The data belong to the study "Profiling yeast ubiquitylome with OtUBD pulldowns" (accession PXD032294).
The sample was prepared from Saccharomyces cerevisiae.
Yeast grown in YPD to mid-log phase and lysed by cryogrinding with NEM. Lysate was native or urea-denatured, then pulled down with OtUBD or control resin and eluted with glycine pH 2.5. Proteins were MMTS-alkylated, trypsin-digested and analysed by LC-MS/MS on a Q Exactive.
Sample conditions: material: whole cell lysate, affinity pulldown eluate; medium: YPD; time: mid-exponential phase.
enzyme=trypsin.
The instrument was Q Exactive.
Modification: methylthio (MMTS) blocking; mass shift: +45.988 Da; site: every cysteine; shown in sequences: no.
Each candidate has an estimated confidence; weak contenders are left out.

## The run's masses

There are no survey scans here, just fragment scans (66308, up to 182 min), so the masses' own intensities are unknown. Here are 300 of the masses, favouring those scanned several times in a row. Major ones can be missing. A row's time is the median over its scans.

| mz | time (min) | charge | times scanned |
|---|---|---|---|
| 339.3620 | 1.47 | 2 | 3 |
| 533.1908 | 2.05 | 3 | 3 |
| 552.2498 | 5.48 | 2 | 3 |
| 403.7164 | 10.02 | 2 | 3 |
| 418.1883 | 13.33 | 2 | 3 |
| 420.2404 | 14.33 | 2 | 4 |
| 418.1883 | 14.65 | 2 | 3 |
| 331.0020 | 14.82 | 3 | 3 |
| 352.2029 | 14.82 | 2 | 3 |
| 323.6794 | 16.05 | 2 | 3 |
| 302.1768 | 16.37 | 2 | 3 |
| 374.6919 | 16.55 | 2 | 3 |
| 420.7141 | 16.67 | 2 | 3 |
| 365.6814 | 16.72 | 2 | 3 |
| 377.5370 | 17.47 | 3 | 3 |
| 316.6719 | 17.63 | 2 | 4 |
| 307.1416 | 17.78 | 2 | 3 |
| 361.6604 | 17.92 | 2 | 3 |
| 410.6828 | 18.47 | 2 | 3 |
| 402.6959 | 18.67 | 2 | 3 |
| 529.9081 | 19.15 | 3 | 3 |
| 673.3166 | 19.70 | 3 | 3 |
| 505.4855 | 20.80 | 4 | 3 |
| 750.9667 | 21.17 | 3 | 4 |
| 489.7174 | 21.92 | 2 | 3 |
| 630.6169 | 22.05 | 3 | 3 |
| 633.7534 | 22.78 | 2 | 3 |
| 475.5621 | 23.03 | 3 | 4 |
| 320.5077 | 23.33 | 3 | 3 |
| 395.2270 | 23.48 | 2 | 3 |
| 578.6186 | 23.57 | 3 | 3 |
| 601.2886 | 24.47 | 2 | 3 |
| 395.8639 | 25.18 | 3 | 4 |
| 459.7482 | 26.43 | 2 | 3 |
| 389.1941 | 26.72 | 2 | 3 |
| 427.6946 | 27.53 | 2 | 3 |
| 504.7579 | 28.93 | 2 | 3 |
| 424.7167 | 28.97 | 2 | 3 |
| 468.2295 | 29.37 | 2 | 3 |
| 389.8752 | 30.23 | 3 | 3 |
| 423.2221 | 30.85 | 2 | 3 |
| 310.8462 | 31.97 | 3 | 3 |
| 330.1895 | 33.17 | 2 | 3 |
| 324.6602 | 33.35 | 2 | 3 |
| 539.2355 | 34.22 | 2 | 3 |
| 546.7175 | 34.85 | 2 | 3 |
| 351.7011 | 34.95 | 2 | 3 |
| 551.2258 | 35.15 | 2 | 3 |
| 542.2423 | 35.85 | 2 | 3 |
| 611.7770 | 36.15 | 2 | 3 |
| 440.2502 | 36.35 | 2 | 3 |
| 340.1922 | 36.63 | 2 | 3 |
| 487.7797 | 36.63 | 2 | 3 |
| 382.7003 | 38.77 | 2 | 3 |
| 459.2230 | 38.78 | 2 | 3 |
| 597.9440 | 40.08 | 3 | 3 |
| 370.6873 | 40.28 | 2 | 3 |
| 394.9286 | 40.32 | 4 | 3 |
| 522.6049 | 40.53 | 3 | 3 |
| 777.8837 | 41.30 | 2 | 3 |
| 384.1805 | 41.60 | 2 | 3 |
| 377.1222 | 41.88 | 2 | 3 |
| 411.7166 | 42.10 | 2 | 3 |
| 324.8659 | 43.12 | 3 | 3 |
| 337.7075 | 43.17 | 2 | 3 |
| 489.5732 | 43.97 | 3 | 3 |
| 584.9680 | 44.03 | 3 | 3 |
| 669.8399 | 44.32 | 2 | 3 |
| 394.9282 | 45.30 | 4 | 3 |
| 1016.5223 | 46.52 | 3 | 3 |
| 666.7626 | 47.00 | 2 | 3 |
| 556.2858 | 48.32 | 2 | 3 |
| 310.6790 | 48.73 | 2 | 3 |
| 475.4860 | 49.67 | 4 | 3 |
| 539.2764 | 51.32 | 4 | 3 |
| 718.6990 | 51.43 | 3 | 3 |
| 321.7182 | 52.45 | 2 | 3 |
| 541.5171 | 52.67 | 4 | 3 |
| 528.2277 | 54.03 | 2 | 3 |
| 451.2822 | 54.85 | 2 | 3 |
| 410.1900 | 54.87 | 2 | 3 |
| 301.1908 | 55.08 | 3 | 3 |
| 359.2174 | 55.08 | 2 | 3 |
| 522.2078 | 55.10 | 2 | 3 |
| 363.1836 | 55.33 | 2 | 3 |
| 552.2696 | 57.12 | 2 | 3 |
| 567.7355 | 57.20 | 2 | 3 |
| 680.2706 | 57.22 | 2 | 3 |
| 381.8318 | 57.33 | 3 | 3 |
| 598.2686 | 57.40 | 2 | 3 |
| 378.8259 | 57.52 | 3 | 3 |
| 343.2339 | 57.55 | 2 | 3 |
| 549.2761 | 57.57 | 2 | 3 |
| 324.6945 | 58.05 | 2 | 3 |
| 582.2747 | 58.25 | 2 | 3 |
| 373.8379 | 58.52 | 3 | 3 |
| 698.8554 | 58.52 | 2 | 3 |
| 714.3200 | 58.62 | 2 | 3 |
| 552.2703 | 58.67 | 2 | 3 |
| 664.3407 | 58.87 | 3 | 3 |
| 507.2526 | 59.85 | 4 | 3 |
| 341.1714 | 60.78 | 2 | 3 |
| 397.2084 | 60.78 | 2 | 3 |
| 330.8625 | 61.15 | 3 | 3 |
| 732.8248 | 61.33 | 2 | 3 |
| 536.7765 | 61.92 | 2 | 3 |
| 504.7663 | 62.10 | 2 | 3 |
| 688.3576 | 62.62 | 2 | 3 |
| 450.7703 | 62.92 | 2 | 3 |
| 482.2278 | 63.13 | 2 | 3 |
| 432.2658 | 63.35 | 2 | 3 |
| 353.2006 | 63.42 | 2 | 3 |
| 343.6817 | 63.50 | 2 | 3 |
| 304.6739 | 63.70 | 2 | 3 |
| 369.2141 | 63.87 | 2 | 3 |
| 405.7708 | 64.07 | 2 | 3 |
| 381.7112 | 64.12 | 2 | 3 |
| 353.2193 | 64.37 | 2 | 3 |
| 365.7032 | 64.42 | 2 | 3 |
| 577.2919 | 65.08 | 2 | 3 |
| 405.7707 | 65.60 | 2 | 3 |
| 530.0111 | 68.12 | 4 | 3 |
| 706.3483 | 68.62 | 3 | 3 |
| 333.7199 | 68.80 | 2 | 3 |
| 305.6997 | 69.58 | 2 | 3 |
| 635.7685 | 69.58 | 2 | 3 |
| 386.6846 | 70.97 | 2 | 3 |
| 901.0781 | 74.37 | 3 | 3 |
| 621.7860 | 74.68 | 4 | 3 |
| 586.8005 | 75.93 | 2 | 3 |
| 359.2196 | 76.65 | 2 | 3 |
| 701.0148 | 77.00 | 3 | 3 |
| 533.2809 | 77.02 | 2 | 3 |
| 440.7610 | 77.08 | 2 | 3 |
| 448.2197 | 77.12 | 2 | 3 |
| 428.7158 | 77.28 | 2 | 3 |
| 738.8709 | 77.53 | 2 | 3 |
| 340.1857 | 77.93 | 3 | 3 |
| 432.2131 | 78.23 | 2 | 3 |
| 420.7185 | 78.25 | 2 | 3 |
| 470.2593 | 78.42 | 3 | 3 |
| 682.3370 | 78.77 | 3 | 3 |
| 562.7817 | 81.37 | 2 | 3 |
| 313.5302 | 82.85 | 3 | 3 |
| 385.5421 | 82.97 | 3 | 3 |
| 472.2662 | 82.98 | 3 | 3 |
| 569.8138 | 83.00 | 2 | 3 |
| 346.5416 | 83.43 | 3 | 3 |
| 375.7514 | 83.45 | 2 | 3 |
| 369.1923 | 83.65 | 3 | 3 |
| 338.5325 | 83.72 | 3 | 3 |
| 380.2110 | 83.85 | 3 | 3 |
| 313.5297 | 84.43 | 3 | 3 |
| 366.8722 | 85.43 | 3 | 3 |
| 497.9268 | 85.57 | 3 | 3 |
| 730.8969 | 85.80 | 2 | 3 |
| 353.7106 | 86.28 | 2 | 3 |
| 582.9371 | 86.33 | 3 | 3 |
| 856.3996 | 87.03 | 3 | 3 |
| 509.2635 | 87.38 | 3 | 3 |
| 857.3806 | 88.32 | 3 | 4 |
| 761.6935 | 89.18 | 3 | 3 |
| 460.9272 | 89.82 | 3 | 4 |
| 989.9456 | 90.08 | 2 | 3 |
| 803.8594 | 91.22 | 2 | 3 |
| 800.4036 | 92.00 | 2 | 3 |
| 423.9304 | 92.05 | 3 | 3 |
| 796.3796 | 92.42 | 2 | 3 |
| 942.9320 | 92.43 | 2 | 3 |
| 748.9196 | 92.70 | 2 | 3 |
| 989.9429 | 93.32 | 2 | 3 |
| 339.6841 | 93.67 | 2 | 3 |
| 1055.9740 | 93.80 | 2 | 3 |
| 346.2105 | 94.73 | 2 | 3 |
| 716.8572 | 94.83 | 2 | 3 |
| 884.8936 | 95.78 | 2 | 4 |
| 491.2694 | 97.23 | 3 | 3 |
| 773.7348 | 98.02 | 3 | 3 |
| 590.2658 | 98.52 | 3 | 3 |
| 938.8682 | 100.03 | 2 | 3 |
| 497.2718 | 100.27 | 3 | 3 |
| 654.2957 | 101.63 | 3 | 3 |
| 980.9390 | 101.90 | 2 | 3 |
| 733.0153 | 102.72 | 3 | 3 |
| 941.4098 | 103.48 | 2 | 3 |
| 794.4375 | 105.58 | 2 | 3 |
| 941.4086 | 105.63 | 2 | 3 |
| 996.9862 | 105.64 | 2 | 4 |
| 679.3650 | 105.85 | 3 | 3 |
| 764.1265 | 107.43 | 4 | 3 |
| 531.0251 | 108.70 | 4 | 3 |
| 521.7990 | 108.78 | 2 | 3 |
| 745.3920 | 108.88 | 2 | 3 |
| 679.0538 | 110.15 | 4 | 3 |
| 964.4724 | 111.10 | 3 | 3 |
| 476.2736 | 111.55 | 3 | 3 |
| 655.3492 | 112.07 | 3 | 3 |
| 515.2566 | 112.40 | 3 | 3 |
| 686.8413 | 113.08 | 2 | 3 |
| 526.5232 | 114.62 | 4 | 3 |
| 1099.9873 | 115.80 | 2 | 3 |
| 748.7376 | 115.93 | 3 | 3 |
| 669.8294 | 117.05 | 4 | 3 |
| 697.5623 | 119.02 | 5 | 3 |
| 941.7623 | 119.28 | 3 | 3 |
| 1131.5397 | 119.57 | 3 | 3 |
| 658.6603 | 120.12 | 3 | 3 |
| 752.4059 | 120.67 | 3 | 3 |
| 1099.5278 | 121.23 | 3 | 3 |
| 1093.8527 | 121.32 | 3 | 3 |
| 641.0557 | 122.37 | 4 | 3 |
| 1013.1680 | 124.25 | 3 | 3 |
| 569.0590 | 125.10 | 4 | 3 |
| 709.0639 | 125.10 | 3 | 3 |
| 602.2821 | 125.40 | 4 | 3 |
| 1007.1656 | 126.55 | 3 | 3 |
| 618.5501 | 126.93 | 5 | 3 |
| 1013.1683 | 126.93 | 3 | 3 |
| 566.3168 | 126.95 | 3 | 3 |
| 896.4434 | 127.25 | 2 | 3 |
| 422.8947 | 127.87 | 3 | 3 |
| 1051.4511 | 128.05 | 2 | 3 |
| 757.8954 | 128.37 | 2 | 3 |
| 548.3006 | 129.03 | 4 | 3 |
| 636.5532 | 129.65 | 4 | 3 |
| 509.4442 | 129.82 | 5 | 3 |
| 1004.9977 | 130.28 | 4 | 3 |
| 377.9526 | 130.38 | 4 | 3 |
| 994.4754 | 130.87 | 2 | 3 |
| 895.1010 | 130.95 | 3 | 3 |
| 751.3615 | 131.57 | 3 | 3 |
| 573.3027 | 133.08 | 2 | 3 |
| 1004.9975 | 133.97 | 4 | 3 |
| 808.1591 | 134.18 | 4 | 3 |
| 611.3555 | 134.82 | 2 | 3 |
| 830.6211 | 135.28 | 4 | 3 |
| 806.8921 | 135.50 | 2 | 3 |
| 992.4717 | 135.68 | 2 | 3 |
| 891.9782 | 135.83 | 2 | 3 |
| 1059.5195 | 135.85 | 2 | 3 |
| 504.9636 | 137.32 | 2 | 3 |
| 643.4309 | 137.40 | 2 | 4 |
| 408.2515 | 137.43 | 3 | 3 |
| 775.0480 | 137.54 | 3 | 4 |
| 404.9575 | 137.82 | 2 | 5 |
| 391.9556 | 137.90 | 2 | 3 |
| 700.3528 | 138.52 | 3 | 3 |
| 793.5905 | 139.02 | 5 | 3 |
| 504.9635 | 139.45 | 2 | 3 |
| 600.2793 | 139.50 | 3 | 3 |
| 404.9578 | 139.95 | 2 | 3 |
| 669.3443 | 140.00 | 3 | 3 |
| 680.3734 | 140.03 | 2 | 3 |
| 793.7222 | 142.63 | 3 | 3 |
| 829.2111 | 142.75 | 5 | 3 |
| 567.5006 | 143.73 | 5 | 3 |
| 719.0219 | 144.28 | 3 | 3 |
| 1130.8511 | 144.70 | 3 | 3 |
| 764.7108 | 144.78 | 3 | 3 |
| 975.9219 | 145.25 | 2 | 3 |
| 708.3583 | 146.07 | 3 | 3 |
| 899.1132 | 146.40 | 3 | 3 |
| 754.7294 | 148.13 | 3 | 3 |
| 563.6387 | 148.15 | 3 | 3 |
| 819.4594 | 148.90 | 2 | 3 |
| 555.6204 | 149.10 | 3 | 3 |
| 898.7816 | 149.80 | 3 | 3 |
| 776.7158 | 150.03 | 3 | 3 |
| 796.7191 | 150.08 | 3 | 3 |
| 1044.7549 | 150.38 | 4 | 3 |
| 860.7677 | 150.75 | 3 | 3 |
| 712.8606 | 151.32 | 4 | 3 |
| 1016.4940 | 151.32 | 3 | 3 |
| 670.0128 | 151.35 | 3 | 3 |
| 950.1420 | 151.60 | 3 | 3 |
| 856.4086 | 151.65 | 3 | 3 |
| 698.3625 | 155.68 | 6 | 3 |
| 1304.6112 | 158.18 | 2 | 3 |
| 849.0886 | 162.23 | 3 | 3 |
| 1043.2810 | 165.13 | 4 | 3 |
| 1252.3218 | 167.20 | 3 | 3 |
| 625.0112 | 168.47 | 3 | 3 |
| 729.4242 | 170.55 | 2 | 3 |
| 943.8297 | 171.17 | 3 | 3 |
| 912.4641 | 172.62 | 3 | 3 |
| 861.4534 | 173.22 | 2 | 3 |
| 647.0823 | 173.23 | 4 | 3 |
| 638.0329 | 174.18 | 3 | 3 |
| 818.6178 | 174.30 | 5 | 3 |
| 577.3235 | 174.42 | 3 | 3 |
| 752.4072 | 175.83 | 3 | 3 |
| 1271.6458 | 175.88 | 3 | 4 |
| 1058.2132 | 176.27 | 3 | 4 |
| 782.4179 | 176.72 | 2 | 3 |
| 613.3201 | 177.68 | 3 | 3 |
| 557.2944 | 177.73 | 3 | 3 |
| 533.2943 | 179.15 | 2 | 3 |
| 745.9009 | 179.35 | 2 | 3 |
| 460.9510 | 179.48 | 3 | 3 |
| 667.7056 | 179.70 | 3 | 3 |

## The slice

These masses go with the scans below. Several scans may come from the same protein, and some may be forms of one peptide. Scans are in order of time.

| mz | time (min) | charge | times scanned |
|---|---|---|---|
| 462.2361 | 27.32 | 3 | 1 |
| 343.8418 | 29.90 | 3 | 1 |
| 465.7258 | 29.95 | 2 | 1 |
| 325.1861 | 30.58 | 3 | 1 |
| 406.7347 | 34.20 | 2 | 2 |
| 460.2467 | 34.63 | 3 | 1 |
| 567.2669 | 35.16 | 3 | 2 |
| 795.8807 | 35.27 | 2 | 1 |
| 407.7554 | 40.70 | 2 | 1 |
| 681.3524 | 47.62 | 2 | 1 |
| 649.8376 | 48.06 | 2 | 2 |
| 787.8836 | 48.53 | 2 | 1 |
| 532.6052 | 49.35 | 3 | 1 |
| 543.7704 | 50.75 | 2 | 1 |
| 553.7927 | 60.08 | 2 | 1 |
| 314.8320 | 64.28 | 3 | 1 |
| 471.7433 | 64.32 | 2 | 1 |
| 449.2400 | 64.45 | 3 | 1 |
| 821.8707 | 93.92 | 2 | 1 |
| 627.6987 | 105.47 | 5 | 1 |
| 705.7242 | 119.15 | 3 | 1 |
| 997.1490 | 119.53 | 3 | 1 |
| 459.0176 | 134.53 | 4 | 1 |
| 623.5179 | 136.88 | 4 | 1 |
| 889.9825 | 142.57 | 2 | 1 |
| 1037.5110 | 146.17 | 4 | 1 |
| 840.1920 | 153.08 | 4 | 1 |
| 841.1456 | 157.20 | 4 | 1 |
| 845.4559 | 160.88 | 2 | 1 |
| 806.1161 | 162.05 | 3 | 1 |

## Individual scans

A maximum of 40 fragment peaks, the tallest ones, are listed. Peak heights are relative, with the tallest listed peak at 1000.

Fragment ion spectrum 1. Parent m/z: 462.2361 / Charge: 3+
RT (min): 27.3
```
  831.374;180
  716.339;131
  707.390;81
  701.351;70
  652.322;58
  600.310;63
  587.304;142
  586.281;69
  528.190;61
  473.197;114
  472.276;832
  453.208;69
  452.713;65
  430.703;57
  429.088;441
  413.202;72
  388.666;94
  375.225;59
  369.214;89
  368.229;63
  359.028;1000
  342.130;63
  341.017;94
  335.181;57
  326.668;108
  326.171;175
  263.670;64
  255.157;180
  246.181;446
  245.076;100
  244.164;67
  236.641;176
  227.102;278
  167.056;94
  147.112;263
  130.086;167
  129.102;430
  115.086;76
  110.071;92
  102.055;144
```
Annotation: 147.112 -> y1, 246.181 -> y2, 375.225 -> y3, 472.276 -> y4, 236.641 -> y4++, 587.304 -> y5, 716.339 -> y6, 831.374 -> y7, 129.102 -> b2++, 335.181 -> b6++, 130.086 -> y1-NH3, 368.229 -> b3-H2O, 369.214 -> b3-NH3, 652.322 -> b6-NH3, 326.171 -> b6-H2O++, 326.668 -> b6-NH3++, 227.102 -> EP internal, 245.076 -> DE internal, 342.130 -> EDP internal, 528.190 -> PADED internal, 102.055 -> immonium E
Peptide: KKEPADEDPEVK [0.99]

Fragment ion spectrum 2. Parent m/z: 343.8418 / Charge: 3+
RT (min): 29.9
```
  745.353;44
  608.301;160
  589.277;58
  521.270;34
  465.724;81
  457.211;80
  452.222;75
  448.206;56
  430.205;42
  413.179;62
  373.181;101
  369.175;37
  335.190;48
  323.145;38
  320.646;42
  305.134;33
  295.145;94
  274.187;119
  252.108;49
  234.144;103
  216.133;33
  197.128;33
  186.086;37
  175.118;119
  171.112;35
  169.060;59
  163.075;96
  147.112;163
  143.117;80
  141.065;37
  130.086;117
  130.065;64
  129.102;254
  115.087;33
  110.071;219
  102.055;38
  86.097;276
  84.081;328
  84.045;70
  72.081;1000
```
Annotation: 147.112 -> y1, 234.144 -> y2, 335.190 -> y3, 521.270 -> y4, 608.301 -> y5, 745.353 -> y6, 373.181 -> y6++, 430.205 -> y7++, 465.724 -> y8++, 171.112 -> b2, 129.102 -> y1-H2O, 130.086 -> y1-NH3, 216.133 -> y2-H2O, 457.211 -> y8-NH3++, 143.117 -> a2, 186.086 -> AN internal, 252.108 -> NH internal, 323.145 -> ANH internal, 72.081 -> immonium V, 84.081 -> immonium K-NH3, 110.071 -> immonium H
Peptide: VANHSWTSK [0.99]

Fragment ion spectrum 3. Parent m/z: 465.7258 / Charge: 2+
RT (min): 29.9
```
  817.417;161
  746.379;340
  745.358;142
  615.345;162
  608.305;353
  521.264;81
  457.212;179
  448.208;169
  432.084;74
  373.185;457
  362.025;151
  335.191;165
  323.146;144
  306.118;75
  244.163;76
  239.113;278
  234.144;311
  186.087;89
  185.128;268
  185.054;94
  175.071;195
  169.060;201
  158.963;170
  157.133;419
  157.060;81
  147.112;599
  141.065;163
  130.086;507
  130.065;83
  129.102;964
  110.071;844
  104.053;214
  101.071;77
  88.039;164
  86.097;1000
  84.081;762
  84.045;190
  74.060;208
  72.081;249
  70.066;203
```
Compared with scan 2, the neutral mass is about 99.07 Da lighter. Recurring here: that scan's y1, y2, y3, y4, y5, y6 and y6++.
Annotation: 147.112 -> y1, 234.144 -> y2, 335.191 -> y3, 521.264 -> y4, 608.305 -> y5, 745.358 -> y6, 373.185 -> y6++, 186.087 -> b2, 323.146 -> b3, 129.102 -> y1-H2O, 130.086 -> y1-NH3, 169.060 -> b2-NH3, 306.118 -> b3-NH3, 457.212 -> p-NH3++, 74.060 -> immonium T, 84.081 -> immonium K-NH3, 110.071 -> immonium H
Peptide: ANHSWTSK [0.99]

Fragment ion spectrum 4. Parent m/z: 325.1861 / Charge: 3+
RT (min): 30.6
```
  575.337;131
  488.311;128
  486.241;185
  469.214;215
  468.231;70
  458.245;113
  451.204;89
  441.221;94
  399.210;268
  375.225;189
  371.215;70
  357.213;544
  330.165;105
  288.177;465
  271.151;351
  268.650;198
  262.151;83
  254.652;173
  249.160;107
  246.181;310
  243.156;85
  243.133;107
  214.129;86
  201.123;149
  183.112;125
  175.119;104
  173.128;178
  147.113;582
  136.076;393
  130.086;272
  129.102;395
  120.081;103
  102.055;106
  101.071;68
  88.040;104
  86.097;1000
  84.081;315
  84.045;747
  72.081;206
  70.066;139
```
Annotation: 147.113 -> y1, 246.181 -> y2, 375.225 -> y3, 488.311 -> y4, 575.337 -> y5, 288.177 -> y5++, 214.129 -> b2, 271.151 -> b3, 399.210 -> b4, 486.241 -> b5, 129.102 -> y1-H2O, 130.086 -> y1-NH3, 357.213 -> y3-H2O, 468.231 -> b5-H2O, 469.214 -> b5-NH3, 243.156 -> a3, 371.215 -> a4, 458.245 -> a5, 173.128 -> SL-CO internal, 183.112 -> SL-H2O internal, 201.123 -> SL internal, 243.133 -> LE internal, 330.165 -> SLE internal, 72.081 -> immonium V, 84.045 -> immonium E-H2O, 84.081 -> immonium K-NH3, 86.097 -> immonium L/I, 101.071 -> immonium Q, 102.055 -> immonium E
Peptide: RGGQSLEVK [0.99]

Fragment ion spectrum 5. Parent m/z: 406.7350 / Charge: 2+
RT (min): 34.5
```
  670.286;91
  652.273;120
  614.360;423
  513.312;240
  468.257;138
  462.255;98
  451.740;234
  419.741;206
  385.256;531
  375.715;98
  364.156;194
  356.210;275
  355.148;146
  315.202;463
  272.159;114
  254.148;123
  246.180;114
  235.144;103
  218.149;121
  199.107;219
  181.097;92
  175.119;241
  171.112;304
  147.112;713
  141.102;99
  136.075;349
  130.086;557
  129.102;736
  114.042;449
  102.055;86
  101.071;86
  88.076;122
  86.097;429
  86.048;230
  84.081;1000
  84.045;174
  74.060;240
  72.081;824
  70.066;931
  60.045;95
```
Annotation: 175.119 -> y1, 385.256 -> y3, 513.312 -> y4, 614.360 -> y5, 356.210 -> y6++, 199.107 -> b2, 181.097 -> b2-H2O, 74.060 -> a1, 171.112 -> a2, 272.159 -> a3, 70.066 -> immonium P, 84.045 -> immonium Q-NH3, 86.097 -> immonium L/I, 101.071 -> immonium Q
Peptide: TPTQPIR [0.99]

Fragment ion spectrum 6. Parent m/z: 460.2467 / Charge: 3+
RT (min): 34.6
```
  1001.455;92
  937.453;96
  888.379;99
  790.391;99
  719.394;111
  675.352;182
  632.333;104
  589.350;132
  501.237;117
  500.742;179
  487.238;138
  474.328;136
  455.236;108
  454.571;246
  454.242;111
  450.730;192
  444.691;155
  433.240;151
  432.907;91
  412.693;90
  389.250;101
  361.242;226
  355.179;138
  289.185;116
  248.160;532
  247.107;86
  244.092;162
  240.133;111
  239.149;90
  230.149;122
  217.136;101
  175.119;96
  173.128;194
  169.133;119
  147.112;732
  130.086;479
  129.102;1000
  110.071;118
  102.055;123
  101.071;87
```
Annotation: 147.112 -> y1, 248.160 -> y2, 361.242 -> y3, 474.328 -> y4, 589.350 -> y5, 129.102 -> y1-H2O, 130.086 -> y1-NH3, 230.149 -> y2-H2O, 239.149 -> b2-H2O, 240.133 -> b2-NH3, 888.379 -> b7-NH3, 444.691 -> b7-NH3++, 1001.455 -> b8-NH3, 500.742 -> b8-H2O++, 501.237 -> b8-NH3++, 101.071 -> a1, 454.242 -> p-H2O+++, 454.571 -> p-NH3+++, 102.055 -> immonium E
Peptide: QKKEEM[Oxidation]DLITK [0.99]

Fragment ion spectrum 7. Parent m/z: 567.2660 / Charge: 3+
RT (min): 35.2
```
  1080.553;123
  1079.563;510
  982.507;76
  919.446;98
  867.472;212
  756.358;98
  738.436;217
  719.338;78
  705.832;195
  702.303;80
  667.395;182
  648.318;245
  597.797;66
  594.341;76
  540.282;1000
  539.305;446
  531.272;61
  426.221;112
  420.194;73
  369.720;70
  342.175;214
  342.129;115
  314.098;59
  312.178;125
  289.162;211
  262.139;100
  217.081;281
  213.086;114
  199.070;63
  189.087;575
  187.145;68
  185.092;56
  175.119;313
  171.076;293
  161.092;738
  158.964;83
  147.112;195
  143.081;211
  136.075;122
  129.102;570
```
Annotation: 175.119 -> y1, 312.178 -> y2, 426.221 -> y3, 539.305 -> y4, 667.395 -> y5, 738.436 -> y6, 369.720 -> y6++, 867.472 -> y7, 982.507 -> y8, 1079.563 -> y9, 540.282 -> y9++, 597.797 -> y10++, 648.318 -> y11++, 705.832 -> y12++, 756.358 -> y13++, 189.087 -> b2, 531.272 -> y9-H2O++, 171.076 -> b2-H2O, 161.092 -> a2, 262.139 -> a3, 185.092 -> DP-CO internal, 199.070 -> TD-H2O internal, 213.086 -> DP internal, 217.081 -> TD internal, 342.129 -> PDE internal
Peptide: TSTDTDPDEAKLNHR [0.99]

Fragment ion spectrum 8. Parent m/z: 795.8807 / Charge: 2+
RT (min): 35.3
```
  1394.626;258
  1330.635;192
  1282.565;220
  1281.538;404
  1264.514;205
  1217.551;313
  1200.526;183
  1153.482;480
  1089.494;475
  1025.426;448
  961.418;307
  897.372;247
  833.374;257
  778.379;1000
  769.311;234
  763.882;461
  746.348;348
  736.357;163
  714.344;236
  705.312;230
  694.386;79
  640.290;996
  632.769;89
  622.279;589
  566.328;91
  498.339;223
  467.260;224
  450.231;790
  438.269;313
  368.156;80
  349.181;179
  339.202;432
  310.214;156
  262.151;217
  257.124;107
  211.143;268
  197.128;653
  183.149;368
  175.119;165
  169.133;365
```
Annotation: 175.119 -> y1, 262.151 -> y2, 349.181 -> y3, 450.231 -> y4, 622.279 -> y6, 769.311 -> y7, 897.372 -> y8, 1025.426 -> y9, 1153.482 -> y10, 1281.538 -> y11, 1394.626 -> y12, 746.348 -> y13++, 197.128 -> b2, 310.214 -> b3, 438.269 -> b4, 566.328 -> b5, 694.386 -> b6, 705.312 -> y7-CH4SO, 833.374 -> y8-CH4SO, 1089.494 -> y10-CH4SO, 1217.551 -> y11-CH4SO, 1264.514 -> y11-NH3, 632.769 -> y11-NH3++, 1330.635 -> y12-CH4SO, 714.344 -> y13-CH4SO++, 169.133 -> a2, 763.882 -> p-CH4SO++, 183.149 -> PI-CO internal, 211.143 -> PI internal, 257.124 -> QQ internal, 339.202 -> PIQ internal, 467.260 -> PIQQ internal
Peptide: VPIQQQQM[Oxidation]GDTSSR [0.99]

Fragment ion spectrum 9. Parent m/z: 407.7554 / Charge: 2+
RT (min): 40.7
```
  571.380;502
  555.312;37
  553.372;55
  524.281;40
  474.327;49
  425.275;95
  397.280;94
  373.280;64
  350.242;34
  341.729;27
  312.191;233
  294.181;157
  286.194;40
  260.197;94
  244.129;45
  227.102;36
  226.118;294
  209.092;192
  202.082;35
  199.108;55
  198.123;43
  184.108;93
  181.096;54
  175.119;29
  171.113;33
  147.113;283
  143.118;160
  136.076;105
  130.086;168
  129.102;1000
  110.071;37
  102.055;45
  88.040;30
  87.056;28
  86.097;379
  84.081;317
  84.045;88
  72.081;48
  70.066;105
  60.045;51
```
Annotation: 147.113 -> y1, 260.197 -> y2, 373.280 -> y3, 474.327 -> y4, 571.380 -> y5, 286.194 -> y5++, 350.242 -> y6++, 244.129 -> b2, 555.312 -> b5, 129.102 -> y1-H2O, 130.086 -> y1-NH3, 553.372 -> y5-H2O, 341.729 -> y6-NH3++, 226.118 -> b2-H2O, 227.102 -> b2-NH3, 88.040 -> a1, 171.113 -> PT-CO internal, 181.096 -> PT-H2O internal, 199.108 -> PT internal, 294.181 -> PTL-H2O internal, 312.191 -> PTL internal, 425.275 -> PTLI internal, 70.066 -> immonium P, 84.081 -> immonium K-NH3, 86.097 -> immonium L/I
Peptide: DKPTLIK [0.75]; or DKPTIIK [0.20]

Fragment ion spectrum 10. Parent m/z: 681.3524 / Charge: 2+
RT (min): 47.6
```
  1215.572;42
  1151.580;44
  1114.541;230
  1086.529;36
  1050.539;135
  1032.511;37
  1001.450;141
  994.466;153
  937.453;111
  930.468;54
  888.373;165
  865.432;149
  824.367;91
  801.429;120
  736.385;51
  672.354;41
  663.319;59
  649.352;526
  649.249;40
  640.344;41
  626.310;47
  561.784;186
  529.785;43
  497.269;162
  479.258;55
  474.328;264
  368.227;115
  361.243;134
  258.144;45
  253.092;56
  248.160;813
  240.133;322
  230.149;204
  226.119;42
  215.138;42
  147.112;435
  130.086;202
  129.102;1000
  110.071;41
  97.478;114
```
Relative to scan 6, the neutral mass is about 17.03 Da lighter. The peaks in common include that scan's y1, y2, y3 and y4.
Annotation: 147.112 -> y1, 248.160 -> y2, 361.243 -> y3, 474.328 -> y4, 736.385 -> y6, 865.432 -> y7, 994.466 -> y8, 561.784 -> y9++, 240.133 -> b2, 368.227 -> b3, 497.269 -> b4, 626.310 -> b5, 888.373 -> b7, 1001.450 -> b8, 1114.541 -> b9, 1215.572 -> b10, 129.102 -> y1-H2O, 130.086 -> y1-NH3, 230.149 -> y2-H2O, 801.429 -> y7-CH4SO, 930.468 -> y8-CH4SO, 529.785 -> y9-CH4SO++, 479.258 -> b4-H2O, 937.453 -> b8-CH4SO, 1050.539 -> b9-CH4SO, 649.352 -> p-CH4SO++, 672.354 -> p-H2O++, 215.138 -> IT internal, 258.144 -> KE internal
Peptide: [Gln->pyro-Glu]-QKKEEM[Oxidation]DLITK [0.99]

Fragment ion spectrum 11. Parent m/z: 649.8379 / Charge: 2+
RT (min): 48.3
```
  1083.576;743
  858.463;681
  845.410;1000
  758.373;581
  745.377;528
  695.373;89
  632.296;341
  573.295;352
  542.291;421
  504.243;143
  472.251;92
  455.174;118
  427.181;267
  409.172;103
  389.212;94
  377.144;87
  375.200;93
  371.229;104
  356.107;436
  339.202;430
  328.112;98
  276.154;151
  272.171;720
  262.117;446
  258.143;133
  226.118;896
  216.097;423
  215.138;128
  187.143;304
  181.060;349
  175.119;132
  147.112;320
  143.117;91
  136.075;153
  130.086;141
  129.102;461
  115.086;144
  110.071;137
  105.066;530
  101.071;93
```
Annotation: 147.112 -> y1, 389.212 -> y3, 504.243 -> y4, 632.296 -> y5, 745.377 -> y6, 858.463 -> y7, 1083.576 -> y9, 542.291 -> y9++, 216.097 -> b2, 129.102 -> y1-H2O, 130.086 -> y1-NH3, 258.143 -> y2-NH3, 339.202 -> PQI internal, 695.373 -> PQIIQD internal, 101.071 -> immonium Q
Peptide: SQPQIIQDNQK [0.99]

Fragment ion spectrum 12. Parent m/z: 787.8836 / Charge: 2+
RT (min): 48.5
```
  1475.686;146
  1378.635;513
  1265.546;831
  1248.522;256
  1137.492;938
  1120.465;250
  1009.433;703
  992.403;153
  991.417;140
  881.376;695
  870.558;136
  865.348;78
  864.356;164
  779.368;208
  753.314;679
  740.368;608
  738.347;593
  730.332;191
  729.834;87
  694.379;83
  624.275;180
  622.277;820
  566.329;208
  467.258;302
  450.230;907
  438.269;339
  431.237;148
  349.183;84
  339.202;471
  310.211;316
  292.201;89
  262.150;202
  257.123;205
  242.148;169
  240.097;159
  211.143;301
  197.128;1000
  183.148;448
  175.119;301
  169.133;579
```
Compared with scan 8, the neutral mass is about 15.99 Da lighter. Shared peaks include that scan's b4, b5, b6, y1, y2, y3, y4 and y6. Shifted by that mass: that scan's y7 to 753.314, y8 to 881.376, y9 to 1009.433, y10 to 1137.492, y11 to 1265.546.
Annotation: 175.119 -> y1, 262.150 -> y2, 349.183 -> y3, 450.230 -> y4, 622.277 -> y6, 753.314 -> y7, 881.376 -> y8, 1009.433 -> y9, 1137.492 -> y10, 1265.546 -> y11, 1378.635 -> y12, 1475.686 -> y13, 738.347 -> y13++, 197.128 -> b2, 310.211 -> b3, 438.269 -> b4, 566.329 -> b5, 694.379 -> b6, 864.356 -> y8-NH3, 991.417 -> y9-H2O, 992.403 -> y9-NH3, 1120.465 -> y10-NH3, 1248.522 -> y11-NH3, 624.275 -> y11-H2O++, 729.834 -> y13-NH3++, 292.201 -> b3-H2O, 169.133 -> a2, 779.368 -> p-NH3++, 183.148 -> PI-CO internal, 211.143 -> PI internal, 242.148 -> IQ internal, 257.123 -> QQ internal, 339.202 -> PIQ internal, 467.258 -> PIQQ internal
Peptide: VPIQQQQMGDTSSR [0.99]

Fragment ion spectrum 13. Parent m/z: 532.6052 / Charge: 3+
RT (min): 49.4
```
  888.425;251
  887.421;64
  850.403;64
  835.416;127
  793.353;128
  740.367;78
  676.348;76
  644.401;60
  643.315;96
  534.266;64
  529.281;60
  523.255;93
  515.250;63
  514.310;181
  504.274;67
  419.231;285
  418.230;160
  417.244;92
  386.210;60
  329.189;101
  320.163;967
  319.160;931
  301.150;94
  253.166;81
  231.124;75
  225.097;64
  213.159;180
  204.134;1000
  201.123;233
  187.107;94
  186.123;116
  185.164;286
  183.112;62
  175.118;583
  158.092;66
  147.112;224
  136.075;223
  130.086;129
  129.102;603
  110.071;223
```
Annotation: none
Peptide: no confident match

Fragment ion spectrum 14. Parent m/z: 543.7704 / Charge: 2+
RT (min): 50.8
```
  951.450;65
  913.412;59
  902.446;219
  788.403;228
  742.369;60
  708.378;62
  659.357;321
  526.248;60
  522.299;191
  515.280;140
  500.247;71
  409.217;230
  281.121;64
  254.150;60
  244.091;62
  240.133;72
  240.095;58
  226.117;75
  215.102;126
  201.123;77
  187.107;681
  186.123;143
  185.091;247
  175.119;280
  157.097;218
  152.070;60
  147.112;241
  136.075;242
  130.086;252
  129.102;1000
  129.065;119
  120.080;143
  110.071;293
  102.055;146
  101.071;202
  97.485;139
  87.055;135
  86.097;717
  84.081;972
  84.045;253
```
Annotation: 175.119 -> y1, 409.217 -> y3, 522.299 -> y4, 659.357 -> y5, 788.403 -> y6, 902.446 -> y7, 500.247 -> y8++, 185.091 -> b2, 281.121 -> b3-H2O, 157.097 -> a2, 84.045 -> immonium E-H2O, 86.097 -> immonium L/I, 87.055 -> immonium N, 102.055 -> immonium E, 110.071 -> immonium H, 120.080 -> immonium F
Peptide: SPNEHIFSR [0.99]

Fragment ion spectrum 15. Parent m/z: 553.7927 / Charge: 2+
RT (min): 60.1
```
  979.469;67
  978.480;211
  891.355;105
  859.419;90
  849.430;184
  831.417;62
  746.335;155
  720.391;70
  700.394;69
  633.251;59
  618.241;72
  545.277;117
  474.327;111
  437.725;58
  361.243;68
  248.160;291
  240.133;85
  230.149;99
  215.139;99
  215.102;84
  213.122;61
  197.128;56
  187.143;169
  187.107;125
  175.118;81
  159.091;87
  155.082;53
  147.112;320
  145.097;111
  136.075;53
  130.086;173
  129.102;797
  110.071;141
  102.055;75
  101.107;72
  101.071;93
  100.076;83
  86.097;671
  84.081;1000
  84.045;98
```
Relative to scan 6, this peptide measures about 272.15 Da lighter. The peaks in common include that scan's y1, y2, y3 and y4.
Annotation: 147.112 -> y1, 248.160 -> y2, 361.243 -> y3, 474.327 -> y4, 720.391 -> y6, 849.430 -> y7, 978.480 -> y8, 633.251 -> b5, 746.335 -> b6, 859.419 -> b7, 129.102 -> y1-H2O, 130.086 -> y1-NH3, 831.417 -> y7-H2O, 240.133 -> b2-H2O, 101.107 -> a1, 230.149 -> a2, 545.277 -> p-NH3++, 187.143 -> IT-CO internal, 197.128 -> IT-H2O internal, 215.139 -> IT internal, 84.045 -> immonium E-H2O, 84.081 -> immonium K-NH3, 86.097 -> immonium L/I, 102.055 -> immonium E
Peptide: KEEMDLITK [0.99]

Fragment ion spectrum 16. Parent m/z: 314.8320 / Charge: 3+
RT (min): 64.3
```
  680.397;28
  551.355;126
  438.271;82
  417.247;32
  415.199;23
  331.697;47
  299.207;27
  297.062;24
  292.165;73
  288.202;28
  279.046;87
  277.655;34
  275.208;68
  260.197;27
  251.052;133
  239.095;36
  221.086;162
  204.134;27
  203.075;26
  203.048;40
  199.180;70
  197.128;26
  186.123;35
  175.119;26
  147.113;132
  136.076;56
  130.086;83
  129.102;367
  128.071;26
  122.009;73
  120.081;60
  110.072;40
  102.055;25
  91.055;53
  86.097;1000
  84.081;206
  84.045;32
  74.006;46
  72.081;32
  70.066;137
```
Annotation: 147.113 -> y1, 275.208 -> y2, 438.271 -> y3, 551.355 -> y4, 680.397 -> y5, 415.199 -> y6++, 129.102 -> y1-H2O, 130.086 -> y1-NH3, 331.697 -> y5-H2O++, 251.052 -> CE-CO internal, 279.046 -> CE internal, 292.165 -> YK internal, 84.045 -> immonium E-H2O, 84.081 -> immonium K-NH3, 86.097 -> immonium L/I, 102.055 -> immonium E, 136.076 -> immonium Y
Peptide: LCEIYKK [0.99]

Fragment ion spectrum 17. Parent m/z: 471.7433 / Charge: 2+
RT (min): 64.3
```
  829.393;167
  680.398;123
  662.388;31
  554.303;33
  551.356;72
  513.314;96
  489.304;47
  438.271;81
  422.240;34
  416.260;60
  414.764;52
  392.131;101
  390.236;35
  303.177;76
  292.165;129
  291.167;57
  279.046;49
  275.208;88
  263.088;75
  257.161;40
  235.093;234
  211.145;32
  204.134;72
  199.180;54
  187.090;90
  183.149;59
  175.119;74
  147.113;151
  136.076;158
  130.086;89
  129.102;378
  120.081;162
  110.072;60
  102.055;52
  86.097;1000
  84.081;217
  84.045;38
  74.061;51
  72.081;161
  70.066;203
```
The same neutral mass as scan 16, at another charge and at about the same time. The peaks in common include scan 16's y1, y2, y3, y4 and y5.
Annotation: 147.113 -> y1, 275.208 -> y2, 438.271 -> y3, 551.356 -> y4, 680.398 -> y5, 829.393 -> y6, 263.088 -> b2, 392.131 -> b3, 129.102 -> y1-H2O, 130.086 -> y1-NH3, 662.388 -> y5-H2O, 235.093 -> a2, 279.046 -> CE internal, 292.165 -> YK internal, 84.045 -> immonium E-H2O, 84.081 -> immonium K-NH3, 86.097 -> immonium L/I, 102.055 -> immonium E, 136.076 -> immonium Y
Peptide: LCEIYKK [0.99]

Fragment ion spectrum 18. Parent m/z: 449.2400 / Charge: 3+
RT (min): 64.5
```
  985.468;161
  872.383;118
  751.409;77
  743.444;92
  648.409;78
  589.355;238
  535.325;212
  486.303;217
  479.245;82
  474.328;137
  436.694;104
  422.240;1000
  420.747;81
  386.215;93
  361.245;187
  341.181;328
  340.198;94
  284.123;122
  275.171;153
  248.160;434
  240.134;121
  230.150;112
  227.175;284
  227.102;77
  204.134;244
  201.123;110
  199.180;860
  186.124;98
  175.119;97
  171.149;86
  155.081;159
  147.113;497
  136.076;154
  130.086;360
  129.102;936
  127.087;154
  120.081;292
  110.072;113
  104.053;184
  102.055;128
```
Compared with scan 10, this peptide measures about 15.99 Da lighter. Recurring here: that scan's b2, y1, y2, y3 and y4. Moved by the same mass: that scan's b7 to 872.383, b8 to 985.468.
Annotation: 147.113 -> y1, 248.160 -> y2, 361.245 -> y3, 474.328 -> y4, 589.355 -> y5, 240.134 -> b2, 872.383 -> b7, 436.694 -> b7++, 985.468 -> b8, 129.102 -> y1-H2O, 130.086 -> y1-NH3, 230.150 -> y2-H2O, 102.055 -> immonium E, 104.053 -> immonium M
Peptide: [Gln->pyro-Glu]-QKKEEMDLITK [0.99]

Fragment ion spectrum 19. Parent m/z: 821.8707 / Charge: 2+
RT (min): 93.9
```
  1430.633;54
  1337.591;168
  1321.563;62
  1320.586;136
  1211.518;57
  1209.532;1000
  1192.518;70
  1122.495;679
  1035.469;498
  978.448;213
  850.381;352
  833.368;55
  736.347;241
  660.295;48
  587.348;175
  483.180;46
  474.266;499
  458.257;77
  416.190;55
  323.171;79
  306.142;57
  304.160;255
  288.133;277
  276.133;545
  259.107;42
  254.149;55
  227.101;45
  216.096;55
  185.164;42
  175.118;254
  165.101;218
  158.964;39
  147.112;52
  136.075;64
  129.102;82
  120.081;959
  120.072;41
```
Annotation: 175.118 -> y1, 304.160 -> y2, 474.266 -> y4, 587.348 -> y5, 736.347 -> y6, 850.381 -> y7, 978.448 -> y8, 1035.469 -> y9, 1122.495 -> y10, 1209.532 -> y11, 1337.591 -> y12, 306.142 -> b3, 833.368 -> y7-NH3, 660.295 -> y12-H2O++, 288.133 -> b3-H2O, 416.190 -> b4-H2O, 1321.563 -> b13-H2O, 216.096 -> QS internal, 276.133 -> FQ internal, 120.081 -> immonium F
Peptide: GTFQSSGQNCIGIER [0.99]

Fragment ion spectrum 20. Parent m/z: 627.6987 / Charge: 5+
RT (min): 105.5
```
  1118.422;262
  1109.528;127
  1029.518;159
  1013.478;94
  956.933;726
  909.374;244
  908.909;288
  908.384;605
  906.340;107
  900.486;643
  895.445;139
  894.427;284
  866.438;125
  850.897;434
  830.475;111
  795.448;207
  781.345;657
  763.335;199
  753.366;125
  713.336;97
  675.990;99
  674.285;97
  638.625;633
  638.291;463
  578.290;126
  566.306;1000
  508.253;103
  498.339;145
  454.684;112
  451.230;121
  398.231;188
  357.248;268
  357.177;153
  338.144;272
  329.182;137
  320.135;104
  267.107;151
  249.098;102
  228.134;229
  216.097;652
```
Annotation: 566.306 -> y4, 795.448 -> y6, 398.231 -> y6++, 713.336 -> y11++, 850.897 -> y14++, 956.933 -> y16++, 638.291 -> y16+++, 1013.478 -> y17++, 675.990 -> y17+++, 267.107 -> b2, 338.144 -> b3, 451.230 -> b4, 508.253 -> b5, 781.345 -> b8, 894.427 -> b9, 1109.528 -> b11, 249.098 -> b2-H2O, 320.135 -> b3-H2O, 763.335 -> b8-H2O, 866.438 -> a9, 216.097 -> SQ internal, 329.182 -> LSQ internal, 638.625 -> y16+++ iso1
Peptide: EHAIGTDGLSQLPDSSTERDDDTKPFFR [0.90]

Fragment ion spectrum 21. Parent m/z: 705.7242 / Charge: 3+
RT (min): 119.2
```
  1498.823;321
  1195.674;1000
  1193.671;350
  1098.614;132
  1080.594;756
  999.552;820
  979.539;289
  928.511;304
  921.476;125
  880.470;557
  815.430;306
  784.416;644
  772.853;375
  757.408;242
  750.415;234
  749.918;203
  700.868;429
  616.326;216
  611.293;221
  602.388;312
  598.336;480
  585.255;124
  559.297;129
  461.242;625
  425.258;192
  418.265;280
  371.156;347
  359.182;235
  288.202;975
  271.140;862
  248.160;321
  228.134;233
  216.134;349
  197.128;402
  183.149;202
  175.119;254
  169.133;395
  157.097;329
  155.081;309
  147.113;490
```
Annotation: 147.113 -> y1, 248.160 -> y2, 418.265 -> y4, 602.388 -> y6, 880.470 -> y8, 979.539 -> y9, 1080.594 -> y10, 1193.671 -> y11, 1498.823 -> y14, 749.918 -> y14++, 616.326 -> b6, 784.416 -> b8, 921.476 -> b9, 461.242 -> b9++, 559.297 -> b11-H2O++, 750.415 -> y14++ iso1
Peptide: KTASEVPAHLTVYDIAGLTK isolated at M+1 [0.99]

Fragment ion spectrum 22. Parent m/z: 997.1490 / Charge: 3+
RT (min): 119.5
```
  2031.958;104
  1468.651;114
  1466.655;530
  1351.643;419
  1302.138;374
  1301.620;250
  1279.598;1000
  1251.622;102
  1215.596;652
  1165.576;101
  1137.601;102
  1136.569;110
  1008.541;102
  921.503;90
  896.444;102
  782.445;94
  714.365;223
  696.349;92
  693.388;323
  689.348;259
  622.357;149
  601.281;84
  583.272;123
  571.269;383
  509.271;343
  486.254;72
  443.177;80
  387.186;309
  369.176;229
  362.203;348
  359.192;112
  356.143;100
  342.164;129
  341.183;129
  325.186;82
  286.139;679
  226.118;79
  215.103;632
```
Annotation: none
Peptide: unidentified

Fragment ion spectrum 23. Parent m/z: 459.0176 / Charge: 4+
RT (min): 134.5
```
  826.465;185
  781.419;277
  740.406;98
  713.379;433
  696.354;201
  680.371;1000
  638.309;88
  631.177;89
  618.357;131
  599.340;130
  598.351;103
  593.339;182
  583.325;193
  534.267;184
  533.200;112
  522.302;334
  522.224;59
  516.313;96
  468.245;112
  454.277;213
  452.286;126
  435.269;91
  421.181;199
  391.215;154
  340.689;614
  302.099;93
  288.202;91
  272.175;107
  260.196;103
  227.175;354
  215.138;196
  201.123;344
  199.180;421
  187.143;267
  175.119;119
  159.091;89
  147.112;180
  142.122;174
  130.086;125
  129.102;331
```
Annotation: 147.112 -> y1, 260.196 -> y2, 454.277 -> y4, 583.325 -> y5, 680.371 -> y6, 340.689 -> y6++, 781.419 -> y7, 391.215 -> y7++, 599.340 -> b5, 713.379 -> b6, 826.465 -> b7, 129.102 -> y1-H2O, 130.086 -> y1-NH3, 452.286 -> b4-H2O, 696.354 -> b6-NH3, 201.123 -> a2, 187.143 -> LT-CO internal, 199.180 -> IL-CO internal, 215.138 -> LT internal, 227.175 -> IL internal, 421.181 -> PEGH internal, 534.267 -> PEGHI internal
Peptide: DLKLENILLTPEGHIK [0.99]

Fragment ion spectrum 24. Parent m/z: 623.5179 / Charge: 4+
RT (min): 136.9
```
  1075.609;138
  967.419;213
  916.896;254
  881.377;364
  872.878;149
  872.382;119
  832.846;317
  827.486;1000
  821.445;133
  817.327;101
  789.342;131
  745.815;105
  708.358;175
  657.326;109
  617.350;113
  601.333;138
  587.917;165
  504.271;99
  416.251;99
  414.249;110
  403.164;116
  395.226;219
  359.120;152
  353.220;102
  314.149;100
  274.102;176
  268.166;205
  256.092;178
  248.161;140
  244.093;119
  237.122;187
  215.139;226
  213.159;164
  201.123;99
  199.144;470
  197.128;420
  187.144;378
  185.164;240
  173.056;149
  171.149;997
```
Annotation: none
Peptide: no confident match

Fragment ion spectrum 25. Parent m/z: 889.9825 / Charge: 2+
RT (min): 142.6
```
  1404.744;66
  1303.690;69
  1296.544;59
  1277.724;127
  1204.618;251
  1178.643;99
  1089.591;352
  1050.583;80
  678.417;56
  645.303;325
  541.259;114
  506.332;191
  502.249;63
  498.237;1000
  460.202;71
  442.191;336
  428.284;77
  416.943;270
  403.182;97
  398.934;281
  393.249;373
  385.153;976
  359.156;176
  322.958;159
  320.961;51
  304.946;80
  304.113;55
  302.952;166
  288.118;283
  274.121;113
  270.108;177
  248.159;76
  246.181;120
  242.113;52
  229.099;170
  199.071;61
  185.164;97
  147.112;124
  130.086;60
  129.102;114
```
Annotation: 1050.583 -> y9, 1178.643 -> y10, 1277.724 -> y11, 304.113 -> b3, 403.182 -> b4, 502.249 -> b5
Peptide: SSEVVVQSYNTILALR [0.90]

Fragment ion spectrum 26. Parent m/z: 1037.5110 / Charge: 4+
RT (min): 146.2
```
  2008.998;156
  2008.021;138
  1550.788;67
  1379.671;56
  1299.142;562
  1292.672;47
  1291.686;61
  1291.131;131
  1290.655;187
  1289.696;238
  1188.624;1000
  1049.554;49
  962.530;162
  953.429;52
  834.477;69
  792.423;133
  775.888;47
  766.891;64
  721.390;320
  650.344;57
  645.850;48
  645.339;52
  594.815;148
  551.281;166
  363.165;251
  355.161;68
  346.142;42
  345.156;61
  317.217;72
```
Annotation: none
Peptide: unidentified

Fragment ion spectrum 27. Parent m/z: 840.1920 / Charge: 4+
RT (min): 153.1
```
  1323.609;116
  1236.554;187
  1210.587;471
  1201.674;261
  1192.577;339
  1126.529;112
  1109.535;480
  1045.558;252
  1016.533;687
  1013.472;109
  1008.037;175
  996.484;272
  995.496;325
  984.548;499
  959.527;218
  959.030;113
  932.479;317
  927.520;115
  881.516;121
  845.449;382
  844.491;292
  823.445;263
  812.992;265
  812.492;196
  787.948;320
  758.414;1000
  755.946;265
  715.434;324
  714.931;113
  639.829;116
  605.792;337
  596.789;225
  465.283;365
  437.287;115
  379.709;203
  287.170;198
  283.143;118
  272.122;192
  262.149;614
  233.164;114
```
Annotation: none
Peptide: no peptide assigned

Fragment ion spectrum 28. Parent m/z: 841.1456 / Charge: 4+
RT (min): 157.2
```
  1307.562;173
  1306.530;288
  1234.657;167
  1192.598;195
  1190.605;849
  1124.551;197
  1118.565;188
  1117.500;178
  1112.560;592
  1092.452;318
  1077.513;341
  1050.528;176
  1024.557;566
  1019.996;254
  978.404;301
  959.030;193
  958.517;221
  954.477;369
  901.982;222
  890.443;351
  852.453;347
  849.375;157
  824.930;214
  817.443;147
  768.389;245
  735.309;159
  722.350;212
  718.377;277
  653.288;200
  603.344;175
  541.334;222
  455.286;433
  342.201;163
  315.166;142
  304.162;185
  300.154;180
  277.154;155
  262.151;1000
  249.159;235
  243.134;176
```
Annotation: 768.389 -> y13++, 824.930 -> y14++, 890.443 -> y15++, 954.477 -> y17++, 1019.996 -> y18++, 1077.513 -> y19++, 541.334 -> y5-H2O, 735.309 -> b7-H2O, 849.375 -> b8-NH3, 978.404 -> b9-NH3, 1092.452 -> b10-NH3, 653.288 -> b12-H2O++
Peptide: QGSDIDHLENVDMGAMISDNRFDELEALVK [0.60]

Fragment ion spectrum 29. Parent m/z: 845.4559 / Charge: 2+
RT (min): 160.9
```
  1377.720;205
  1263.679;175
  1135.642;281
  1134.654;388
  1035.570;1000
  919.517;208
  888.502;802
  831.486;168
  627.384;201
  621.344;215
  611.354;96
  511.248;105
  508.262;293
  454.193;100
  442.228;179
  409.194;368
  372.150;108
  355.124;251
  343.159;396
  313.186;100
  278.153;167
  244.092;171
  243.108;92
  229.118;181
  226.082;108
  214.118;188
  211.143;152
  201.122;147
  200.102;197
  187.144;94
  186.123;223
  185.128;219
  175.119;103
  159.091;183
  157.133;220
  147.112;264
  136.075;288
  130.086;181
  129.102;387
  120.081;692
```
Annotation: 147.112 -> y1, 278.153 -> y2, 409.194 -> y3, 508.262 -> y4, 621.344 -> y5, 831.486 -> y7, 888.502 -> y8, 1035.570 -> y9, 1263.679 -> y11, 1377.720 -> y12, 185.128 -> b2, 313.186 -> b3, 129.102 -> y1-H2O, 130.086 -> y1-NH3, 157.133 -> a2, 200.102 -> AQ internal, 201.122 -> EV-CO internal, 211.143 -> PI internal, 226.082 -> NE-H2O internal, 229.118 -> EV internal, 243.108 -> QN internal, 244.092 -> NE internal, 343.159 -> NEV internal, 372.150 -> QNE internal, 120.081 -> immonium F
Peptide: IAQNEVFGPILVMMK [0.99]

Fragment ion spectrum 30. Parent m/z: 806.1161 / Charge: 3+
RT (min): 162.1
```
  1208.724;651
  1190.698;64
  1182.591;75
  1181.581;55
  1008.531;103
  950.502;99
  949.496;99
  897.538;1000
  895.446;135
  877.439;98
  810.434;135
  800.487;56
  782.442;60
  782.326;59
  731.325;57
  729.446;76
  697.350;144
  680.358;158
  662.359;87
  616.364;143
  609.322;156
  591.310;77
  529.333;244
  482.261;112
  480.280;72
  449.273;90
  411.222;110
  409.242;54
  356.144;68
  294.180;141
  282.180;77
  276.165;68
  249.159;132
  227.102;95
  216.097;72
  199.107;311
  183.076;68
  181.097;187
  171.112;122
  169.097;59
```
Annotation: 529.333 -> y5, 616.364 -> y6, 729.446 -> y7, 800.487 -> y8, 897.538 -> y9, 449.273 -> y9++, 1208.724 -> y12, 609.322 -> b6, 680.358 -> b7, 183.076 -> b2-H2O, 591.310 -> b6-H2O, 169.097 -> AP internal, 171.112 -> PT-CO internal, 181.097 -> PT-H2O internal, 199.107 -> PT internal, 216.097 -> SQ internal, 282.180 -> PLA internal, 409.242 -> PTPL internal, 411.222 -> PLAE internal, 480.280 -> PTPLA internal, 482.261 -> PLAEA internal
Peptide: [Acetyl]-SAPTPLAEASQIPTIPALSPLTAK [0.90]

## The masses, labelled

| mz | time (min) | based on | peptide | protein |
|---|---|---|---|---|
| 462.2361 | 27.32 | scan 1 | KKEPADEDPEVK | IES4 |
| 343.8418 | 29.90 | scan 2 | VANHSWTSK | OLA1 |
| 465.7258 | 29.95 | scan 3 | ANHSWTSK | OLA1 |
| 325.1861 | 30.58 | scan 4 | RGGQSLEVK | OLA1 |
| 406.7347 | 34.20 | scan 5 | TPTQPIR | MOT2 |
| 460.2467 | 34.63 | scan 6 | QKKEEM[Oxidation]DLITK | OLA1 |
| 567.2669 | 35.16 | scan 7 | TSTDTDPDEAKLNHR | PKC1 |
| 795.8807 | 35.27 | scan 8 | VPIQQQQM[Oxidation]GDTSSR | MOT2 |
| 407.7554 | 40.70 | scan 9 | DKPTLIK (I or L uncertain) | TKL1 (or a close relative) |
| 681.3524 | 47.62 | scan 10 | [Gln->pyro-Glu]-QKKEEM[Oxidation]DLITK | OLA1 |
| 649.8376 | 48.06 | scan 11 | SQPQIIQDNQK | MSC7 |
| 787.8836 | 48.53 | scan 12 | VPIQQQQMGDTSSR | MOT2 |
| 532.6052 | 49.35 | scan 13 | unlabelled | - |
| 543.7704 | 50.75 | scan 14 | SPNEHIFSR | PKC1 |
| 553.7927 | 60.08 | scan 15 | KEEMDLITK | OLA1 |
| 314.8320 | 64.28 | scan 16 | LCEIYKK | OLA1 |
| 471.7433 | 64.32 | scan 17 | LCEIYKK | OLA1 |
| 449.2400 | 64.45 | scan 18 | [Gln->pyro-Glu]-QKKEEMDLITK | OLA1 |
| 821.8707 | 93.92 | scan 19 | GTFQSSGQNCIGIER | MSC7 |
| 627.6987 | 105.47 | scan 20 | EHAIGTDGLSQLPDSSTERDDDTKPFFR | TUB4 |
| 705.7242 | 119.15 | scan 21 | KTASEVPAHLTVYDIAGLTK isolated at M+1 | OLA1 |
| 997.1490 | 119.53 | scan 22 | unlabelled | - |
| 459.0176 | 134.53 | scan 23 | DLKLENILLTPEGHIK | PKC1 |
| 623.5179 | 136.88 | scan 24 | unlabelled | - |
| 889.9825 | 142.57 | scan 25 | SSEVVVQSYNTILALR | TUB4 |
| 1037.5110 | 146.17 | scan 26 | unlabelled | - |
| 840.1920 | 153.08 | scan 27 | unlabelled | - |
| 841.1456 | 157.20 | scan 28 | QGSDIDHLENVDMGAMISDNRFDELEALVK (uncertain) | MSC7, if the peptide is right |
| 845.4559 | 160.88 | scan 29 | IAQNEVFGPILVMMK | MSC7 |
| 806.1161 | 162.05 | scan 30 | [Acetyl]-SAPTPLAEASQIPTIPALSPLTAK | TOM40 |

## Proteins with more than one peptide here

- Scans 2, 3, 4, 6, 10, 15, 16, 17, 18 and 21: 7 peptides of Obg-like ATPase 1 (OLA1, P38219). These scans cover residues 73-98, 173-192 and 203-211 of its 394 residues.
- Scans 5, 8 and 12: 2 peptides of General negative regulator of transcription subunit 4 (MOT2, P34909). These scans cover residues 521-527 and 555-568 of its 587 residues.
- Scans 7, 14 and 23: 3 peptides of Protein kinase C-like 1 (PKC1, P24583). These scans cover residues 93-101, 465-479 and 949-964 of its 1151 residues.
- Scans 11, 19 and 29: 3 peptides of Putative aldehyde dehydrogenase-like protein YHR039C (MSC7, P38694). These scans cover residues 35-45, 380-394 and 490-504 of its 644 residues. Scan 28 may belong here too.
- Scans 20 and 25: 2 peptides of Tubulin gamma chain (TUB4, P53378). These scans cover residues 28-55 and 177-192 of its 473 residues.